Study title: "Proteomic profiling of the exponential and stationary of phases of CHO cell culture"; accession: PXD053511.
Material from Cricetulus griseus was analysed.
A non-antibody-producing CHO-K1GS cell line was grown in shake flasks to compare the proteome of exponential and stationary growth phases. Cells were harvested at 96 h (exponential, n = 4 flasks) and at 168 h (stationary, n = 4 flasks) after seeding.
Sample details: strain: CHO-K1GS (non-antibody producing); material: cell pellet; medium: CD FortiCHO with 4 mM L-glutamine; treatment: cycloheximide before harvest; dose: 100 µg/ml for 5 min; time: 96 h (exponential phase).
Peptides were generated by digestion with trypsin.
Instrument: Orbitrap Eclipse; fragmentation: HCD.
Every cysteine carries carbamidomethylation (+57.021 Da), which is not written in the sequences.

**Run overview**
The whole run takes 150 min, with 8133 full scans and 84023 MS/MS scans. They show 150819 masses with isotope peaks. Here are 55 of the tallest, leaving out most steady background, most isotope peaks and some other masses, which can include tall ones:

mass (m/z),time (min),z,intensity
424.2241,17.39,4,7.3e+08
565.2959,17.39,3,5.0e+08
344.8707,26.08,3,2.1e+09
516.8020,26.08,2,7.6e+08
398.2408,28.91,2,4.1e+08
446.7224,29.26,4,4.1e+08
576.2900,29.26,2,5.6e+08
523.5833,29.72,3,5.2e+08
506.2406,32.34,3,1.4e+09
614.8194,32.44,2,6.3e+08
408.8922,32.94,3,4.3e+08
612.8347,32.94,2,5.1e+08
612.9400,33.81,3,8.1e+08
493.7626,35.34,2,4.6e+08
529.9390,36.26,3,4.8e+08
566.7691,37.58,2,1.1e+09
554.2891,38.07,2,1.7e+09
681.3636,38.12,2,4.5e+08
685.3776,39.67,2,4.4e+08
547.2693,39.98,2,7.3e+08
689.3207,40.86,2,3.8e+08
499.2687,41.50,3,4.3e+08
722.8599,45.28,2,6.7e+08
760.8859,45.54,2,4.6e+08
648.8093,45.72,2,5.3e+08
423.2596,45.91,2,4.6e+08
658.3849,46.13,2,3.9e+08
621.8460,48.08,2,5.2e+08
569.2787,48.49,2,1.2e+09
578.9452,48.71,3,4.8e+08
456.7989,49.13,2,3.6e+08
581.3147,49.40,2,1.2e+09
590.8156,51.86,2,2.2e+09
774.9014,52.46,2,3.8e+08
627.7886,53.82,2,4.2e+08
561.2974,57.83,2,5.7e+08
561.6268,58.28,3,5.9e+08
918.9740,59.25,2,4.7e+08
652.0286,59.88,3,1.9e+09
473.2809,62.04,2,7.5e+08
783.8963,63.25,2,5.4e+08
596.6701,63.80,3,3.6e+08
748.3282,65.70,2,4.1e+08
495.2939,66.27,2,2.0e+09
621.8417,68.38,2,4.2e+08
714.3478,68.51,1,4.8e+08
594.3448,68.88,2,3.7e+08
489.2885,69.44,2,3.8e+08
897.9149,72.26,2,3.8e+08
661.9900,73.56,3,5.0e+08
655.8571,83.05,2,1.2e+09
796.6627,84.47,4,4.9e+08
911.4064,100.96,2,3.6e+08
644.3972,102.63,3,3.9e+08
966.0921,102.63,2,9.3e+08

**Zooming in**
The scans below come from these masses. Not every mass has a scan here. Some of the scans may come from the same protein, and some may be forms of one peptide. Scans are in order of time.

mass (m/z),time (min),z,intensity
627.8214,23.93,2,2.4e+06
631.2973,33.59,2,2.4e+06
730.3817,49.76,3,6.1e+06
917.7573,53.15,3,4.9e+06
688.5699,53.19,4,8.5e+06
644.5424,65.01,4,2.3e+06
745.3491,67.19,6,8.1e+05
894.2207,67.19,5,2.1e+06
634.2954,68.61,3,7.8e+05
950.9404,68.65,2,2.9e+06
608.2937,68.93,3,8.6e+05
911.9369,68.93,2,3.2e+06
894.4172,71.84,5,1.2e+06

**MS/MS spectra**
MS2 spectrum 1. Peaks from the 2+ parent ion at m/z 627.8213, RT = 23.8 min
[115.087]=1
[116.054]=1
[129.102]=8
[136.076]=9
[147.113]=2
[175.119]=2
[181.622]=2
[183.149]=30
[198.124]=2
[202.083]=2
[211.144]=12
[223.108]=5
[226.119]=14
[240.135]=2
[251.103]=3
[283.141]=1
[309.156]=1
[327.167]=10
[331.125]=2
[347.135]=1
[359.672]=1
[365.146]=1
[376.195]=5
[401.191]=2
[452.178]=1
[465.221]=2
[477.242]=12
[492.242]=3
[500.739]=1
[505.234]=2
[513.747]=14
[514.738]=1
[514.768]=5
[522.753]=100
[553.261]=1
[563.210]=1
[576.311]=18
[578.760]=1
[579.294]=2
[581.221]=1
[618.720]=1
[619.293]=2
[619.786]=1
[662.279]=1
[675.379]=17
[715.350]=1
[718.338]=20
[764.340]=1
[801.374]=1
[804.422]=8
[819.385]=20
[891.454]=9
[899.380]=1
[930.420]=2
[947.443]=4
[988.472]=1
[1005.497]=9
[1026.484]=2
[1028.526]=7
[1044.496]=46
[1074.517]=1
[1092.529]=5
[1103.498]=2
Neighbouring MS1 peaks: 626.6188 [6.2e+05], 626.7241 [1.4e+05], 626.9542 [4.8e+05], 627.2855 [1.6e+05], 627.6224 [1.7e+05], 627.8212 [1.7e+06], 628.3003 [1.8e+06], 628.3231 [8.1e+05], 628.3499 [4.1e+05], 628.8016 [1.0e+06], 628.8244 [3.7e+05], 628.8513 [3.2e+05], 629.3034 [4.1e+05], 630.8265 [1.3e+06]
Peptide: PIPQTPESSGNK
P(correct): 99%
Could also be: none close
From: Neuronal acetylcholine receptor subunit alpha-10 (H671_3g8573, A0A061IG84)
Marked peaks: 522.753 -> y10++, 1044.496 -> y10, 183.149 -> a2, 718.338 -> y7, 819.385 -> y8, 226.119 -> internal-PQ, 513.747 -> y10-H2O++, 211.144 -> b2, 327.167 -> internal-PQT, 129.102 -> y1-H2O, 947.443 -> y9, 492.242 -> y5, 579.294 -> y11++, 147.113 -> y1, 198.124 -> internal-PQ-CO, 401.191 -> y8-H2O++, 1026.484 -> y10-H2O, 465.221 -> y9-H2O++, 930.420 -> y9-NH3, 309.156 -> internal-PQT-H2O, 801.374 -> y8-H2O, 553.261 -> internal-PQTPE, 359.672 -> y7++

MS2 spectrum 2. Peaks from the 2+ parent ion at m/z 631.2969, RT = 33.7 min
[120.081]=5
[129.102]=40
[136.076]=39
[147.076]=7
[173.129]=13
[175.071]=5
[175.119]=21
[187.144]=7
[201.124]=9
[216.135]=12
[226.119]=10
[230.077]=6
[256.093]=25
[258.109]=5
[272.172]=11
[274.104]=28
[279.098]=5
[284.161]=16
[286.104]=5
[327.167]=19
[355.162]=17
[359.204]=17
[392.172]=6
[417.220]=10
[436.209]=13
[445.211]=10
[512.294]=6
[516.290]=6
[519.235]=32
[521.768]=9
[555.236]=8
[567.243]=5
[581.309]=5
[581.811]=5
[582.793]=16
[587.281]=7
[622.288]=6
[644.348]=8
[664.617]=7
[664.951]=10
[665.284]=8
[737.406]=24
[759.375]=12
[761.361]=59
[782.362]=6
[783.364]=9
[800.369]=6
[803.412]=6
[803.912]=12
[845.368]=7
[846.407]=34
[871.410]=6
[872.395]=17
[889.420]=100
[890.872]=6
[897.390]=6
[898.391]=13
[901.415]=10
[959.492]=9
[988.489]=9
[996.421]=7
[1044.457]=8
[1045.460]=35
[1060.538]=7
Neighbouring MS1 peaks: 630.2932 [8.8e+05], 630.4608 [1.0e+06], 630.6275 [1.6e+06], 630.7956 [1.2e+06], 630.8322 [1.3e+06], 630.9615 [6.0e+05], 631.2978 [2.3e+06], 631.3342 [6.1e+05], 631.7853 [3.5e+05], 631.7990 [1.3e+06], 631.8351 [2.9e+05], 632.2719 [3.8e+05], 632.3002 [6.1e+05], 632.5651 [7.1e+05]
Peptide: GDTVQEICSPR
P(correct): 99%
Could also be: none close
From: Neuronal acetylcholine receptor subunit alpha-10 (H671_3g8573, A0A061IG84)
Marked peaks: 889.420 -> y7, 761.361 -> y6, 519.235 -> y4, 274.104 -> b3, 256.093 -> b3-H2O, 175.119 -> y1, 355.162 -> b4-H2O, 872.395 -> y7-NH3, 359.204 -> y3, 436.209 -> y7-H2O++, 272.172 -> y2, 445.211 -> y7++, 988.489 -> y8, 622.288 -> precursor-H2O++, 871.410 -> y7-H2O, 258.109 -> internal-QE
Probably co-isolated: LSTLSDQVNQR, charge 2, m/z 630.83; its peaks: 201.124 -> b2, 417.220 -> y3, 516.290 -> y4, 644.348 -> y5, 759.375 -> y6, 846.407 -> y7, 959.492 -> y8, 1060.538 -> y9

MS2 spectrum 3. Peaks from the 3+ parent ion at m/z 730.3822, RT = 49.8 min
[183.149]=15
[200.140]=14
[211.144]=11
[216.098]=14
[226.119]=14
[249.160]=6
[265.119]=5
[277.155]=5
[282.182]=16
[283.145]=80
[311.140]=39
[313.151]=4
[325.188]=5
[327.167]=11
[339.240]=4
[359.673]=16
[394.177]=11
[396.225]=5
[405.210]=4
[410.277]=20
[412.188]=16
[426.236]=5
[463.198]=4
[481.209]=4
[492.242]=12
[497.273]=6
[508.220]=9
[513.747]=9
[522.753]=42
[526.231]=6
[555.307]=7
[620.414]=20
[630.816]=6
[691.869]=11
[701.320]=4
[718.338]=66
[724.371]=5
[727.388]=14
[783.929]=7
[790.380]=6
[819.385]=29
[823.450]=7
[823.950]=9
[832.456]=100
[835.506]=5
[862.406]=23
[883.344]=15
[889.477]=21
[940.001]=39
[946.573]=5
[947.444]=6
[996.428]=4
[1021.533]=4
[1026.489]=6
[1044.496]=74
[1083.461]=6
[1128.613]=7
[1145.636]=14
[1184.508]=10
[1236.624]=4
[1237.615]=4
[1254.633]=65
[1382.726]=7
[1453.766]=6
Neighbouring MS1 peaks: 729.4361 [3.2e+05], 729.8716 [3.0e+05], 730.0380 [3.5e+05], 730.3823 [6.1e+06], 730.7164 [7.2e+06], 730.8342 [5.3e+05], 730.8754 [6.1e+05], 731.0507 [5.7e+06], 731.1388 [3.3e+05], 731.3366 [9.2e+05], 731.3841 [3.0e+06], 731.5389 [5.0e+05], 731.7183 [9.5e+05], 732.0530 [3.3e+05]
Against scan 1, this peptide measures about 934.50 Da heavier. Shared peaks include that scan's y5, y7, y7++, y8, y9, y10 and y10++. Shifted by that mass: scan 1's b2 to 1145.636 (b10 here).
Peptide: FYTNPIAKPIPQTPESSGNK
P(correct): 99%
Could also be: none close
From: Neuronal acetylcholine receptor subunit alpha-10 (H671_3g8573, A0A061IG84)
Marked peaks: 832.456 -> y16++, 283.145 -> a2, 1044.496 -> y10, 718.338 -> y7, 1254.633 -> y12, 522.753 -> y10++, 311.140 -> b2, 940.001 -> y18++, 819.385 -> y8, 889.477 -> y17++, 410.277 -> internal-PIAK, 620.414 -> internal-PIAKPI, 282.182 -> internal-PIA, 359.673 -> y7++, 412.188 -> b3, 183.149 -> internal-PI-CO, 216.098 -> internal-TN, 200.140 -> internal-AK, 727.388 -> y14++, 226.119 -> internal-PQ, 1145.636 -> b10, 492.242 -> y5, 211.144 -> internal-PI, 327.167 -> internal-PQT, 394.177 -> b3-H2O, 691.869 -> y13++, 823.950 -> y16-NH3++, 508.220 -> b4-H2O, 513.747 -> y10-H2O++, 823.450 -> y16-H2O++, 783.929 -> y15++, 1128.613 -> b10-NH3, 1382.726 -> y13, 526.231 -> b4, 1453.766 -> y14, 1026.489 -> y10-H2O, 947.444 -> y9, 790.380 -> b7-NH3, 325.188 -> internal-NPI, 426.236 -> internal-TNPI, 396.225 -> internal-NPIA, 724.371 -> precursor-H2O+++, 265.119 -> internal-YT, 1237.615 -> y12-NH3, 1021.533 -> y19++, 405.210 -> y4, 339.240 -> internal-KPI, 1236.624 -> y12-H2O, 313.151 -> internal-TNP

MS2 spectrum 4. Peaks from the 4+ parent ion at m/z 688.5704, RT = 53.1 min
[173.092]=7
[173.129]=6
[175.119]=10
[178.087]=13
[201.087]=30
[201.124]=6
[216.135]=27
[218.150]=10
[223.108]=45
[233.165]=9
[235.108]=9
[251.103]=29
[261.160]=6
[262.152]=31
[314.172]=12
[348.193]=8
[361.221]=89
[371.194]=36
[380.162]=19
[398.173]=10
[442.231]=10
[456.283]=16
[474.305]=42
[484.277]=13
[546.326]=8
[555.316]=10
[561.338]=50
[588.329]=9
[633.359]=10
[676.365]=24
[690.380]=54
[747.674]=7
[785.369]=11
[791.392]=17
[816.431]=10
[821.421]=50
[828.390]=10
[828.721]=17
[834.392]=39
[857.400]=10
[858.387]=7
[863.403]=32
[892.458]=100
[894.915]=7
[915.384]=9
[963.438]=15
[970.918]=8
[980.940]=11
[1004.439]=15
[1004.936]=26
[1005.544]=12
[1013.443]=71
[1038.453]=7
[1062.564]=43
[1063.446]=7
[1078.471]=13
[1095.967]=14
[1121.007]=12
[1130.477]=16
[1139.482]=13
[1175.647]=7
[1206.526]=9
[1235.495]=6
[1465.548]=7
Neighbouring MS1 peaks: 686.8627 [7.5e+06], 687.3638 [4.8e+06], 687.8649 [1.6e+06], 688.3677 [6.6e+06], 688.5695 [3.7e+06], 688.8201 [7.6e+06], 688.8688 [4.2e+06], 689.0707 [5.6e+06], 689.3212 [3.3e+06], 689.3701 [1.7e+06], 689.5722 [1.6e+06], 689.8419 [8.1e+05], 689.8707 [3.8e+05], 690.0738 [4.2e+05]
Peptide: YSFLSKPVDENHQQDGDDDSLVSR
P(correct): 99%
Could also be: none close
From: Neuronal acetylcholine receptor subunit alpha-10 (H671_3g8573, A0A061IG84)
Marked peaks: 361.221 -> y3, 1013.443 -> y18++, 561.338 -> y5, 223.108 -> a2, 474.305 -> y4, 834.392 -> y22+++, 863.403 -> y23+++, 262.152 -> y2, 251.103 -> b2, 216.135 -> internal-SK, 1004.936 -> y18-NH3++, 676.365 -> y6, 380.162 -> b3-H2O, 791.392 -> y7, 1130.477 -> b20-H2O++, 963.438 -> y9, 1004.439 -> y18-H2O++, 1095.967 -> b19++, 1078.471 -> y10, 1139.482 -> b20++, 1121.007 -> y20++, 785.369 -> y21+++, 980.940 -> b17++, 175.119 -> y1, 828.390 -> b14-H2O++, 398.173 -> b3, 233.165 -> internal-FL-CO, 235.108 -> internal-SF, 915.384 -> y16++, 1206.526 -> y11, 348.193 -> internal-SFL, 894.915 -> b15++, 1038.453 -> b18++, 747.674 -> y20+++, 173.129 -> internal-LS-CO, 201.124 -> internal-LS, 261.160 -> internal-FL
Probably co-isolated: AEIGIAMGSGTAVAK, charge 2, m/z 688.37; its peaks: 201.087 -> b2, 218.150 -> y2, 314.172 -> b3, 371.194 -> b4, 484.277 -> b5, 546.326 -> y6, 555.316 -> b6, 633.359 -> y7, 690.380 -> y8, 821.421 -> y9, 892.458 -> y10, 1005.544 -> y11, 1062.564 -> y12, 1175.647 -> y13

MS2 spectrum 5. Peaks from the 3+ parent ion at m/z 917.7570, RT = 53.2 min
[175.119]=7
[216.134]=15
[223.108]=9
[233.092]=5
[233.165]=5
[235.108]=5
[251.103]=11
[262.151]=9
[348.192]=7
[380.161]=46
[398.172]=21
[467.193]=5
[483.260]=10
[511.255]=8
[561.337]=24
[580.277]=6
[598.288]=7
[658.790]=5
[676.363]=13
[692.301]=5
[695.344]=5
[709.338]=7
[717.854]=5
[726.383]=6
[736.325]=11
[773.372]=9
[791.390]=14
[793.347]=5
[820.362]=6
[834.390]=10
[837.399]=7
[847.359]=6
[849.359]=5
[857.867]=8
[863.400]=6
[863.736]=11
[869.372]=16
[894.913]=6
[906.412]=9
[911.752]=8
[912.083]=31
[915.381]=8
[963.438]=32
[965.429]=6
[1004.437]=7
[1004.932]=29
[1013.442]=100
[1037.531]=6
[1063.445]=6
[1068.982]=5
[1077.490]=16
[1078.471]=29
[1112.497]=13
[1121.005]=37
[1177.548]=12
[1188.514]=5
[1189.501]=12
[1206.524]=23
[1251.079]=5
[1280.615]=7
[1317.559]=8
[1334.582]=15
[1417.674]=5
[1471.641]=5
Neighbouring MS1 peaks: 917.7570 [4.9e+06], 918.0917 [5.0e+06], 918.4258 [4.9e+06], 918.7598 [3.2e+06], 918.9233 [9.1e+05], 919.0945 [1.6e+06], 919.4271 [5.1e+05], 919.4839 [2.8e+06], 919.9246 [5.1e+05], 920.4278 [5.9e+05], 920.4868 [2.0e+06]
The same neutral mass as scan 4, in a different charge state and at about the same time. Shared peaks include that scan's y9, y10, y11, y16++, y18++, y20++, y22+++ and y23+++.
Peptide: YSFLSKPVDENHQQDGDDDSLVSR
P(correct): 99%
Could also be: none close
From: Neuronal acetylcholine receptor subunit alpha-10 (H671_3g8573, A0A061IG84)
Marked peaks: 1013.442 -> y18++, 380.161 -> b3-H2O, 1121.005 -> y20++, 963.438 -> y9, 912.083 -> precursor-NH3+++, 1004.932 -> y18-NH3++, 1078.471 -> y10, 561.337 -> y5, 1206.524 -> y11, 398.172 -> b3, 1077.490 -> y19++, 1334.582 -> y12, 216.134 -> internal-SK, 791.390 -> y7, 676.363 -> y6, 1112.497 -> y20-NH3++, 1189.501 -> y11-NH3, 1177.548 -> y21++, 863.736 -> y23+++ M+1, 736.325 -> y13++, 251.103 -> b2, 483.260 -> a4, 834.390 -> y22+++, 906.412 -> y8, 773.372 -> b13++, 223.108 -> a2, 262.151 -> y2, 1317.559 -> y12-NH3, 857.867 -> y15++, 915.381 -> y16++, 511.255 -> b4, 911.752 -> precursor-H2O+++, 709.338 -> b12++, 348.192 -> internal-SFL, 837.399 -> b14++, 175.119 -> y1, 1004.437 -> y18-H2O++, 1280.615 -> b11, 598.288 -> b5, 863.400 -> y23+++, 1037.531 -> b9, 580.277 -> b5-H2O, 894.913 -> b15++, 726.383 -> b6, 658.790 -> y12-H2O++, 1188.514 -> y11-H2O, 849.359 -> y15-NH3++, 793.347 -> y14++, 233.092 -> b2-H2O, 692.301 -> internal-PVDENH, 1068.982 -> y19-NH3++, 1417.674 -> b12, 235.108 -> internal-SF, 1471.641 -> y13, 1251.079 -> y22++

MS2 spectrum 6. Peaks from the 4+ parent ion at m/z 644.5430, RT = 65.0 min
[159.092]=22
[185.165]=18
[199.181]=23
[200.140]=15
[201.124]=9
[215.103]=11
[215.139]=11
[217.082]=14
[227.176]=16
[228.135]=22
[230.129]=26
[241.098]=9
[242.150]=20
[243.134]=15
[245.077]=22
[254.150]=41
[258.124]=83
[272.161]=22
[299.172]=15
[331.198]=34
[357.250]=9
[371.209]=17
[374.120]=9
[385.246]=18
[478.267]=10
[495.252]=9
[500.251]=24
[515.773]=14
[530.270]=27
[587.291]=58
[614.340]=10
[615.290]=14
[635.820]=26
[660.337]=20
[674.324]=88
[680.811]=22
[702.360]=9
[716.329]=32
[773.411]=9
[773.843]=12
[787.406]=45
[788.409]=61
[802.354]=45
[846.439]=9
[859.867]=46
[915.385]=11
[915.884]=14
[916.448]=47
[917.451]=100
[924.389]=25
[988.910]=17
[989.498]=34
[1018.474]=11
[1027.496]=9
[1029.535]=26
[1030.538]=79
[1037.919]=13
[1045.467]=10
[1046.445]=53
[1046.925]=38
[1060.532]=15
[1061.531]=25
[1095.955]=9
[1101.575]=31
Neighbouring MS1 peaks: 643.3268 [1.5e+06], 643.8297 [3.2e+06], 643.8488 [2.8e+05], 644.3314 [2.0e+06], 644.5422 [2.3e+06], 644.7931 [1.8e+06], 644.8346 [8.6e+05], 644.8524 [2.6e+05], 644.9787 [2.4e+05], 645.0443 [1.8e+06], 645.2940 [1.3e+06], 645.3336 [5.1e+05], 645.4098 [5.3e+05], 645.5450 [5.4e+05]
Peptide: ASLLVDEEDGDAMDQHFSHFPSK
P(correct): 99%
Could also be: none close
From: Neuronal acetylcholine receptor subunit alpha-10 (H671_3g8573, A0A061IG84)
Marked peaks: 859.867 -> y15++, 802.354 -> y14++, 254.150 -> b3-H2O, 331.198 -> y3, 716.329 -> y12++, 924.389 -> y16++, 680.811 -> y11++, 272.161 -> b3, 385.246 -> b4, 988.910 -> y17++, 915.884 -> y16-NH3++, 615.290 -> y10++, 1037.919 -> y18-NH3++, 773.843 -> y13++, 915.385 -> y16-H2O++, 478.267 -> y4, 702.360 -> y6, 1095.955 -> y19++, 374.120 -> internal-DEE, 357.250 -> a4
Probably co-isolated: WAIELSGPGGGSR, charge 2, m/z 643.83; its peaks: 258.124 -> b2, 371.209 -> b3, 500.251 -> b4, 530.270 -> y6, 587.291 -> y7, 674.324 -> y8, 787.406 -> y9, 916.448 -> y10, 1029.535 -> y11

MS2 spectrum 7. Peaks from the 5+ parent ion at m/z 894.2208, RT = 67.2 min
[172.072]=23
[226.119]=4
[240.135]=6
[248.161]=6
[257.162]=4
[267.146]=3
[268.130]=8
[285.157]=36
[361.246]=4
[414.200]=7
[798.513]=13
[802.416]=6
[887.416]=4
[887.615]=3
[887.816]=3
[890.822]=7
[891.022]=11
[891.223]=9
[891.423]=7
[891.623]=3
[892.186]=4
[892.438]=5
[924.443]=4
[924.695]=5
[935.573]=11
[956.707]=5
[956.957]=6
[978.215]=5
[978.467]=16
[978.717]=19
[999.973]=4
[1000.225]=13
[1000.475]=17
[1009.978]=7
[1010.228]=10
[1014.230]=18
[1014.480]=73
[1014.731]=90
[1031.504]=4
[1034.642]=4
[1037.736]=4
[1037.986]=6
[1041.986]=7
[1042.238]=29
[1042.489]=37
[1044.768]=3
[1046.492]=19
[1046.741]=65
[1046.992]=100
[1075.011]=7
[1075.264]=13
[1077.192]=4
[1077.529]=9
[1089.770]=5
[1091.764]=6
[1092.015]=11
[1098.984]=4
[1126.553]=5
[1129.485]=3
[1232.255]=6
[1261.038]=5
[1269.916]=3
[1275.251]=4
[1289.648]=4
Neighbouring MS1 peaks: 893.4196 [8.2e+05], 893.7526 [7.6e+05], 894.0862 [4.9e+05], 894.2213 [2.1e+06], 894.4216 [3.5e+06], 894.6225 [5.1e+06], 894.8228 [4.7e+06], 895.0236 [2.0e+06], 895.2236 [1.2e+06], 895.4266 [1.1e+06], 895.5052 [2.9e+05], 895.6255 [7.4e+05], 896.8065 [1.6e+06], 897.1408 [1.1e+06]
Peptide: NGLEGSSEETSFHDESLQDDREEIENNAYHVHPAGIVLTK
P(correct): 90%
Could also be: none close
From: Neuronal acetylcholine receptor subunit alpha-10 (H671_3g8573, A0A061IG84)
Marked peaks: 285.157 -> b3, 172.072 -> b2, 798.513 -> y8, 935.573 -> y9, 891.022 -> precursor-NH3^5 M+1, 1077.529 -> y28+++ M+1, 891.223 -> precursor-NH3^5 M+2, 268.130 -> b3-NH3, 890.822 -> precursor-NH3^5, 414.200 -> b4, 891.423 -> precursor-NH3^5 M+3, 248.161 -> y2, 802.416 -> y21+++, 1034.642 -> y10, 1077.192 -> y28+++, 257.162 -> a3, 1031.504 -> y27+++, 361.246 -> y3, 267.146 -> b3-H2O

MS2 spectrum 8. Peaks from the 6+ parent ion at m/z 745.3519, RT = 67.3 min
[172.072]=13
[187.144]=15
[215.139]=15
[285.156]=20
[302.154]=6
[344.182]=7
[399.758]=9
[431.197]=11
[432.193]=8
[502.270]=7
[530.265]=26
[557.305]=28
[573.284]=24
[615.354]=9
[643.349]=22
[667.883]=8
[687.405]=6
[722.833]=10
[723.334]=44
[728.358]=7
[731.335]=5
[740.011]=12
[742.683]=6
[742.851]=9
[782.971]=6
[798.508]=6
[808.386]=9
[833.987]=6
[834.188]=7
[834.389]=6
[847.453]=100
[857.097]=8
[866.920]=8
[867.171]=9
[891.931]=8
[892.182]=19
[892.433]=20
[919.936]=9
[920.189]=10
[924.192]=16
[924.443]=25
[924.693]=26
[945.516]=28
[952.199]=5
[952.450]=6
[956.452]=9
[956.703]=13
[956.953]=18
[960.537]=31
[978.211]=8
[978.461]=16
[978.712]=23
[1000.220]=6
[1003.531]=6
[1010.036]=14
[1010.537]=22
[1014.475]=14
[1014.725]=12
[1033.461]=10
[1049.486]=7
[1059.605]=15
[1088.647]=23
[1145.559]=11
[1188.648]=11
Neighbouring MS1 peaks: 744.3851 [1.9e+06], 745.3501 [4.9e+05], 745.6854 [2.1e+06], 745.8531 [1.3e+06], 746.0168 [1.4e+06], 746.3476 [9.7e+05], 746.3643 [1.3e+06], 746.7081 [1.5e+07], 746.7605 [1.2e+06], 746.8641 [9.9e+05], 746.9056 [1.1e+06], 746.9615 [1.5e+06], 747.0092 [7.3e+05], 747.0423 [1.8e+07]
The same neutral mass as scan 7, at another charge and at about the same time. Recurring here: that scan's b2, b3 and y8.
Peptide: NGLEGSSEETSFHDESLQDDREEIENNAYHVHPAGIVLTK
P(correct): 60%
Could also be: other (confidence 40%)
From: Neuronal acetylcholine receptor subunit alpha-10 (H671_3g8573, A0A061IG84), if the peptide is right
Marked peaks: 285.156 -> b3, 172.072 -> b2, 399.758 -> y8++, 667.883 -> y12++, 798.508 -> y8
Probably co-isolated: MGLEVIPVTSTTNK, charge 2, m/z 745.40; its peaks: 302.154 -> b3, 431.197 -> b4, 530.265 -> b5, 643.349 -> b6, 847.453 -> y8, 960.537 -> y9, 1059.605 -> y10, 1188.648 -> y11

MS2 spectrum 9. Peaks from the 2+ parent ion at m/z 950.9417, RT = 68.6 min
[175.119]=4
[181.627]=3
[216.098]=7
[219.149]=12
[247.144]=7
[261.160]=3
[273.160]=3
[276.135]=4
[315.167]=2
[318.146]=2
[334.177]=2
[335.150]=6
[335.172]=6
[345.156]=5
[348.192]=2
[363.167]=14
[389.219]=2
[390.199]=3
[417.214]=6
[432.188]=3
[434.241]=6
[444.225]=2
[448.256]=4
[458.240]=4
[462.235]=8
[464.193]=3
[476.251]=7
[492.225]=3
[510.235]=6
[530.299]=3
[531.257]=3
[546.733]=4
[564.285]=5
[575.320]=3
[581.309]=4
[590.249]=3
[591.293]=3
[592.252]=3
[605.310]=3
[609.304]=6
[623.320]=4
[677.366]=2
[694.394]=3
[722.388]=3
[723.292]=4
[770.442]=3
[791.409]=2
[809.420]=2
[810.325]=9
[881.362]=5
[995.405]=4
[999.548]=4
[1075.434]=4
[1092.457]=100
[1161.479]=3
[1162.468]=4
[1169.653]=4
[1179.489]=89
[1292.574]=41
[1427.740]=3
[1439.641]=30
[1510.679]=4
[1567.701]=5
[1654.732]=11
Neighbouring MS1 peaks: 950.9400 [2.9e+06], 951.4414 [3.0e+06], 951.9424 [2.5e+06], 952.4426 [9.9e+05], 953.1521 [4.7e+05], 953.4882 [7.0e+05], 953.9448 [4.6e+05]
Peptide: FVSGAFLSPNASMQECR
P(correct): 99%
Could also be: none close
From: Neuronal acetylcholine receptor subunit alpha-10 (H671_3g8573, A0A061IG84)
Marked peaks: 1092.457 -> y9, 1179.489 -> y10, 1292.574 -> y11, 1439.641 -> y12, 363.167 -> internal-SGAF, 219.149 -> a2, 1654.732 -> y15, 810.325 -> y6, 462.235 -> b5, 247.144 -> b2, 216.098 -> internal-SGA, 609.304 -> b6, 434.241 -> a5, 335.150 -> y2, 881.362 -> y7, 1567.701 -> y14, 995.405 -> y8, 276.135 -> internal-GAF, 546.733 -> y9++, 581.309 -> a6, 723.292 -> y5, 175.119 -> y1, 1075.434 -> y9-NH3, 1510.679 -> y13, 1162.468 -> y10-NH3, 722.388 -> b7, 1161.479 -> y10-H2O, 464.193 -> y3, 592.252 -> y4, 261.160 -> internal-FL, 590.249 -> y10++, 591.293 -> b6-H2O, 694.394 -> a7, 791.409 -> b8-H2O, 809.420 -> b8, 444.225 -> b5-H2O, 334.177 -> b3, 389.219 -> internal-GAFL, 315.167 -> internal-VSGA, 348.192 -> internal-FLS

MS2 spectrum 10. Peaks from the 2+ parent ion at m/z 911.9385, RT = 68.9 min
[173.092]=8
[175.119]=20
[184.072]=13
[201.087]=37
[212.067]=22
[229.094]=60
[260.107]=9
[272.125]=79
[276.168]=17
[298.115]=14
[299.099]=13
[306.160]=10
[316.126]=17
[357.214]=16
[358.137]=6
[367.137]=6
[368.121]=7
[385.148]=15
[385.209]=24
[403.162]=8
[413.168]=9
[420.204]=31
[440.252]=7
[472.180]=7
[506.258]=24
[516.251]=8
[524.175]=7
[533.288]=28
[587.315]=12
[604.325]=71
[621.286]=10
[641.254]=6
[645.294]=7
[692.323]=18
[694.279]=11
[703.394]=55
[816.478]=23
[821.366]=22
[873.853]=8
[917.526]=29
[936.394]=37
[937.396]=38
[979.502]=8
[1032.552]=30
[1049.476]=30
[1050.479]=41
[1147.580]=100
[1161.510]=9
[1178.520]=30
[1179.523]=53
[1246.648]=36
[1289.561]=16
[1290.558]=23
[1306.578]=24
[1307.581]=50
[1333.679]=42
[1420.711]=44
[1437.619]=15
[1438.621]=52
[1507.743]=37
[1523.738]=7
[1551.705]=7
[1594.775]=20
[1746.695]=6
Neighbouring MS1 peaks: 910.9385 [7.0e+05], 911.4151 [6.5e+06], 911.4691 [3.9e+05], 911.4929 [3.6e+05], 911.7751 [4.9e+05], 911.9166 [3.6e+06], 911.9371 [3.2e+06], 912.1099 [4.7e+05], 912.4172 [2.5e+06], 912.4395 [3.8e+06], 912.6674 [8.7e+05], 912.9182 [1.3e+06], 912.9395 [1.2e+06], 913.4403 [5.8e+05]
Peptide: NNSSSSVDDTIVALNMR
P(correct): 99%
Could also be: none close
From: Neuronal acetylcholine receptor subunit alpha-10 (H671_3g8573, A0A061IG84)
Marked peaks: 1147.580 -> y10, 604.325 -> y5, 229.094 -> b2, 703.394 -> y6, 1420.711 -> y13, 1333.679 -> y12, 1507.743 -> y14, 1246.648 -> y11, 420.204 -> y3, 1032.552 -> y9, 917.526 -> y8, 533.288 -> y4, 816.478 -> y7, 212.067 -> b2-NH3, 175.119 -> y1, 1594.775 -> y15, 316.126 -> b3, 385.148 -> b4-H2O, 298.115 -> b3-H2O, 299.099 -> b3-NH3, 306.160 -> y2, 403.162 -> b4, 472.180 -> b5-H2O
Probably co-isolated: AEALMQELDEADTETR, charge 2, m/z 911.41; its peaks: 201.087 -> b2, 272.125 -> b3, 276.168 -> y2, 385.209 -> b4, 506.258 -> y4, 516.251 -> b5, 621.286 -> y5, 692.323 -> y6, 821.366 -> y7, 936.394 -> y8, 1049.476 -> y9, 1178.520 -> y10, 1306.578 -> y11, 1437.619 -> y12

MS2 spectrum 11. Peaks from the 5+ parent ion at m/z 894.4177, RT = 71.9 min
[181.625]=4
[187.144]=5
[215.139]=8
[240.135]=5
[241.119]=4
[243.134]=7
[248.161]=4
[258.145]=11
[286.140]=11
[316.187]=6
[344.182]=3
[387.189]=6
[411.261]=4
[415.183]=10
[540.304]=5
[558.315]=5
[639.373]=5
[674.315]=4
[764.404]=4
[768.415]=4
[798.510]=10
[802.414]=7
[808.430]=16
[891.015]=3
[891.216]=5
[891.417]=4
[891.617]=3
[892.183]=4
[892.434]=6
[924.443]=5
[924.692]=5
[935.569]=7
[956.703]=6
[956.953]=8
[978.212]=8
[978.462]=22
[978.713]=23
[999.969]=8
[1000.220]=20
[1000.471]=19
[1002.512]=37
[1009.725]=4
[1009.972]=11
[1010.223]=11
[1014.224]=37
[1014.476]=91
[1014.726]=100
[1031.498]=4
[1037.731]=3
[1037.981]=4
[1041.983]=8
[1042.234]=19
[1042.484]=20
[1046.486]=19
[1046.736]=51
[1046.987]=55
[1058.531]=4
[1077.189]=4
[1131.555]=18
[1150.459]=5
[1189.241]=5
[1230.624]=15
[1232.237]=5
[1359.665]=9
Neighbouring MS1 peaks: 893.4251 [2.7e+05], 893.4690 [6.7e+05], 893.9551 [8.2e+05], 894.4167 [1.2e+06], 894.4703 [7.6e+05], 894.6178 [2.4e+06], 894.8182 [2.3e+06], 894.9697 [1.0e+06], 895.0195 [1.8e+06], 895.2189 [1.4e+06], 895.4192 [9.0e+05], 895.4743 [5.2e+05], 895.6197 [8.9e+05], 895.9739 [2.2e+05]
Compared with scan 7, this peptide measures about 0.98 Da heavier. Recurring here: scan 7's y2, y8, y9, y21+++, y27+++ and y28+++. Shifted by that mass: scan 7's b3 to 286.140, b4 to 415.183.
Peptide: N(deam)GLEGSSEETSFHDESLQDDREEIENNAYHVHPAGIVLTK
P(correct): 55%
Could also be: other (confidence 45%)
From: Neuronal acetylcholine receptor subunit alpha-10 (H671_3g8573, A0A061IG84), if the peptide is right
Marked peaks: 286.140 -> b3, 258.145 -> a3, 798.510 -> y8, 415.183 -> b4, 935.569 -> y9, 802.414 -> y21+++, 387.189 -> a4, 891.216 -> precursor-NH3^5 M+1, 248.161 -> y2, 891.417 -> precursor-NH3^5 M+2, 1077.189 -> y28+++, 1031.498 -> y27+++, 891.015 -> precursor-NH3^5, 891.617 -> precursor-NH3^5 M+3

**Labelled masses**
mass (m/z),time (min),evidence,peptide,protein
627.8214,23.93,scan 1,PIPQTPESSGNK,Neuronal acetylcholine receptor subunit alpha-10 (A0A061IG84)
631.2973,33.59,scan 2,GDTVQEICSPR,Neuronal acetylcholine receptor subunit alpha-10 (A0A061IG84)
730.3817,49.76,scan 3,FYTNPIAKPIPQTPESSGNK,Neuronal acetylcholine receptor subunit alpha-10 (A0A061IG84)
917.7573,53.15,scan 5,YSFLSKPVDENHQQDGDDDSLVSR,Neuronal acetylcholine receptor subunit alpha-10 (A0A061IG84)
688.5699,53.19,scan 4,YSFLSKPVDENHQQDGDDDSLVSR,Neuronal acetylcholine receptor subunit alpha-10 (A0A061IG84)
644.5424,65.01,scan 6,ASLLVDEEDGDAMDQHFSHFPSK,Neuronal acetylcholine receptor subunit alpha-10 (A0A061IG84)
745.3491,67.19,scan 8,NGLEGSSEETSFHDESLQDDREEIENNAYHVHPAGIVLTK (uncertain),"Neuronal acetylcholine receptor subunit alpha-10 (A0A061IG84), if the peptide is right"
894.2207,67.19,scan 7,NGLEGSSEETSFHDESLQDDREEIENNAYHVHPAGIVLTK,Neuronal acetylcholine receptor subunit alpha-10 (A0A061IG84)
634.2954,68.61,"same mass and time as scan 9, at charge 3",FVSGAFLSPNASMQECR,Neuronal acetylcholine receptor subunit alpha-10 (A0A061IG84)
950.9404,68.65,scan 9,FVSGAFLSPNASMQECR,Neuronal acetylcholine receptor subunit alpha-10 (A0A061IG84)
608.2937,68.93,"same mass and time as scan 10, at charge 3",NNSSSSVDDTIVALNMR,Neuronal acetylcholine receptor subunit alpha-10 (A0A061IG84)
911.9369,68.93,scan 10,NNSSSSVDDTIVALNMR,Neuronal acetylcholine receptor subunit alpha-10 (A0A061IG84)
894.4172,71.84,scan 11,N(deam)GLEGSSEETSFHDESLQDDREEIENNAYHVHPAGIVLTK (uncertain),"Neuronal acetylcholine receptor subunit alpha-10 (A0A061IG84), if the peptide is right"

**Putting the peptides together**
- Scans 1, 2, 3, 4, 5, 6, 7, 9 and 10: 8 peptides of Neuronal acetylcholine receptor subunit alpha-10 (H671_3g8573, A0A061IG84). These scans cover residues 634-694, 699-738, 941-974 and 997-1013 of its 2236 residues. Scans 8 and 11 may belong here too.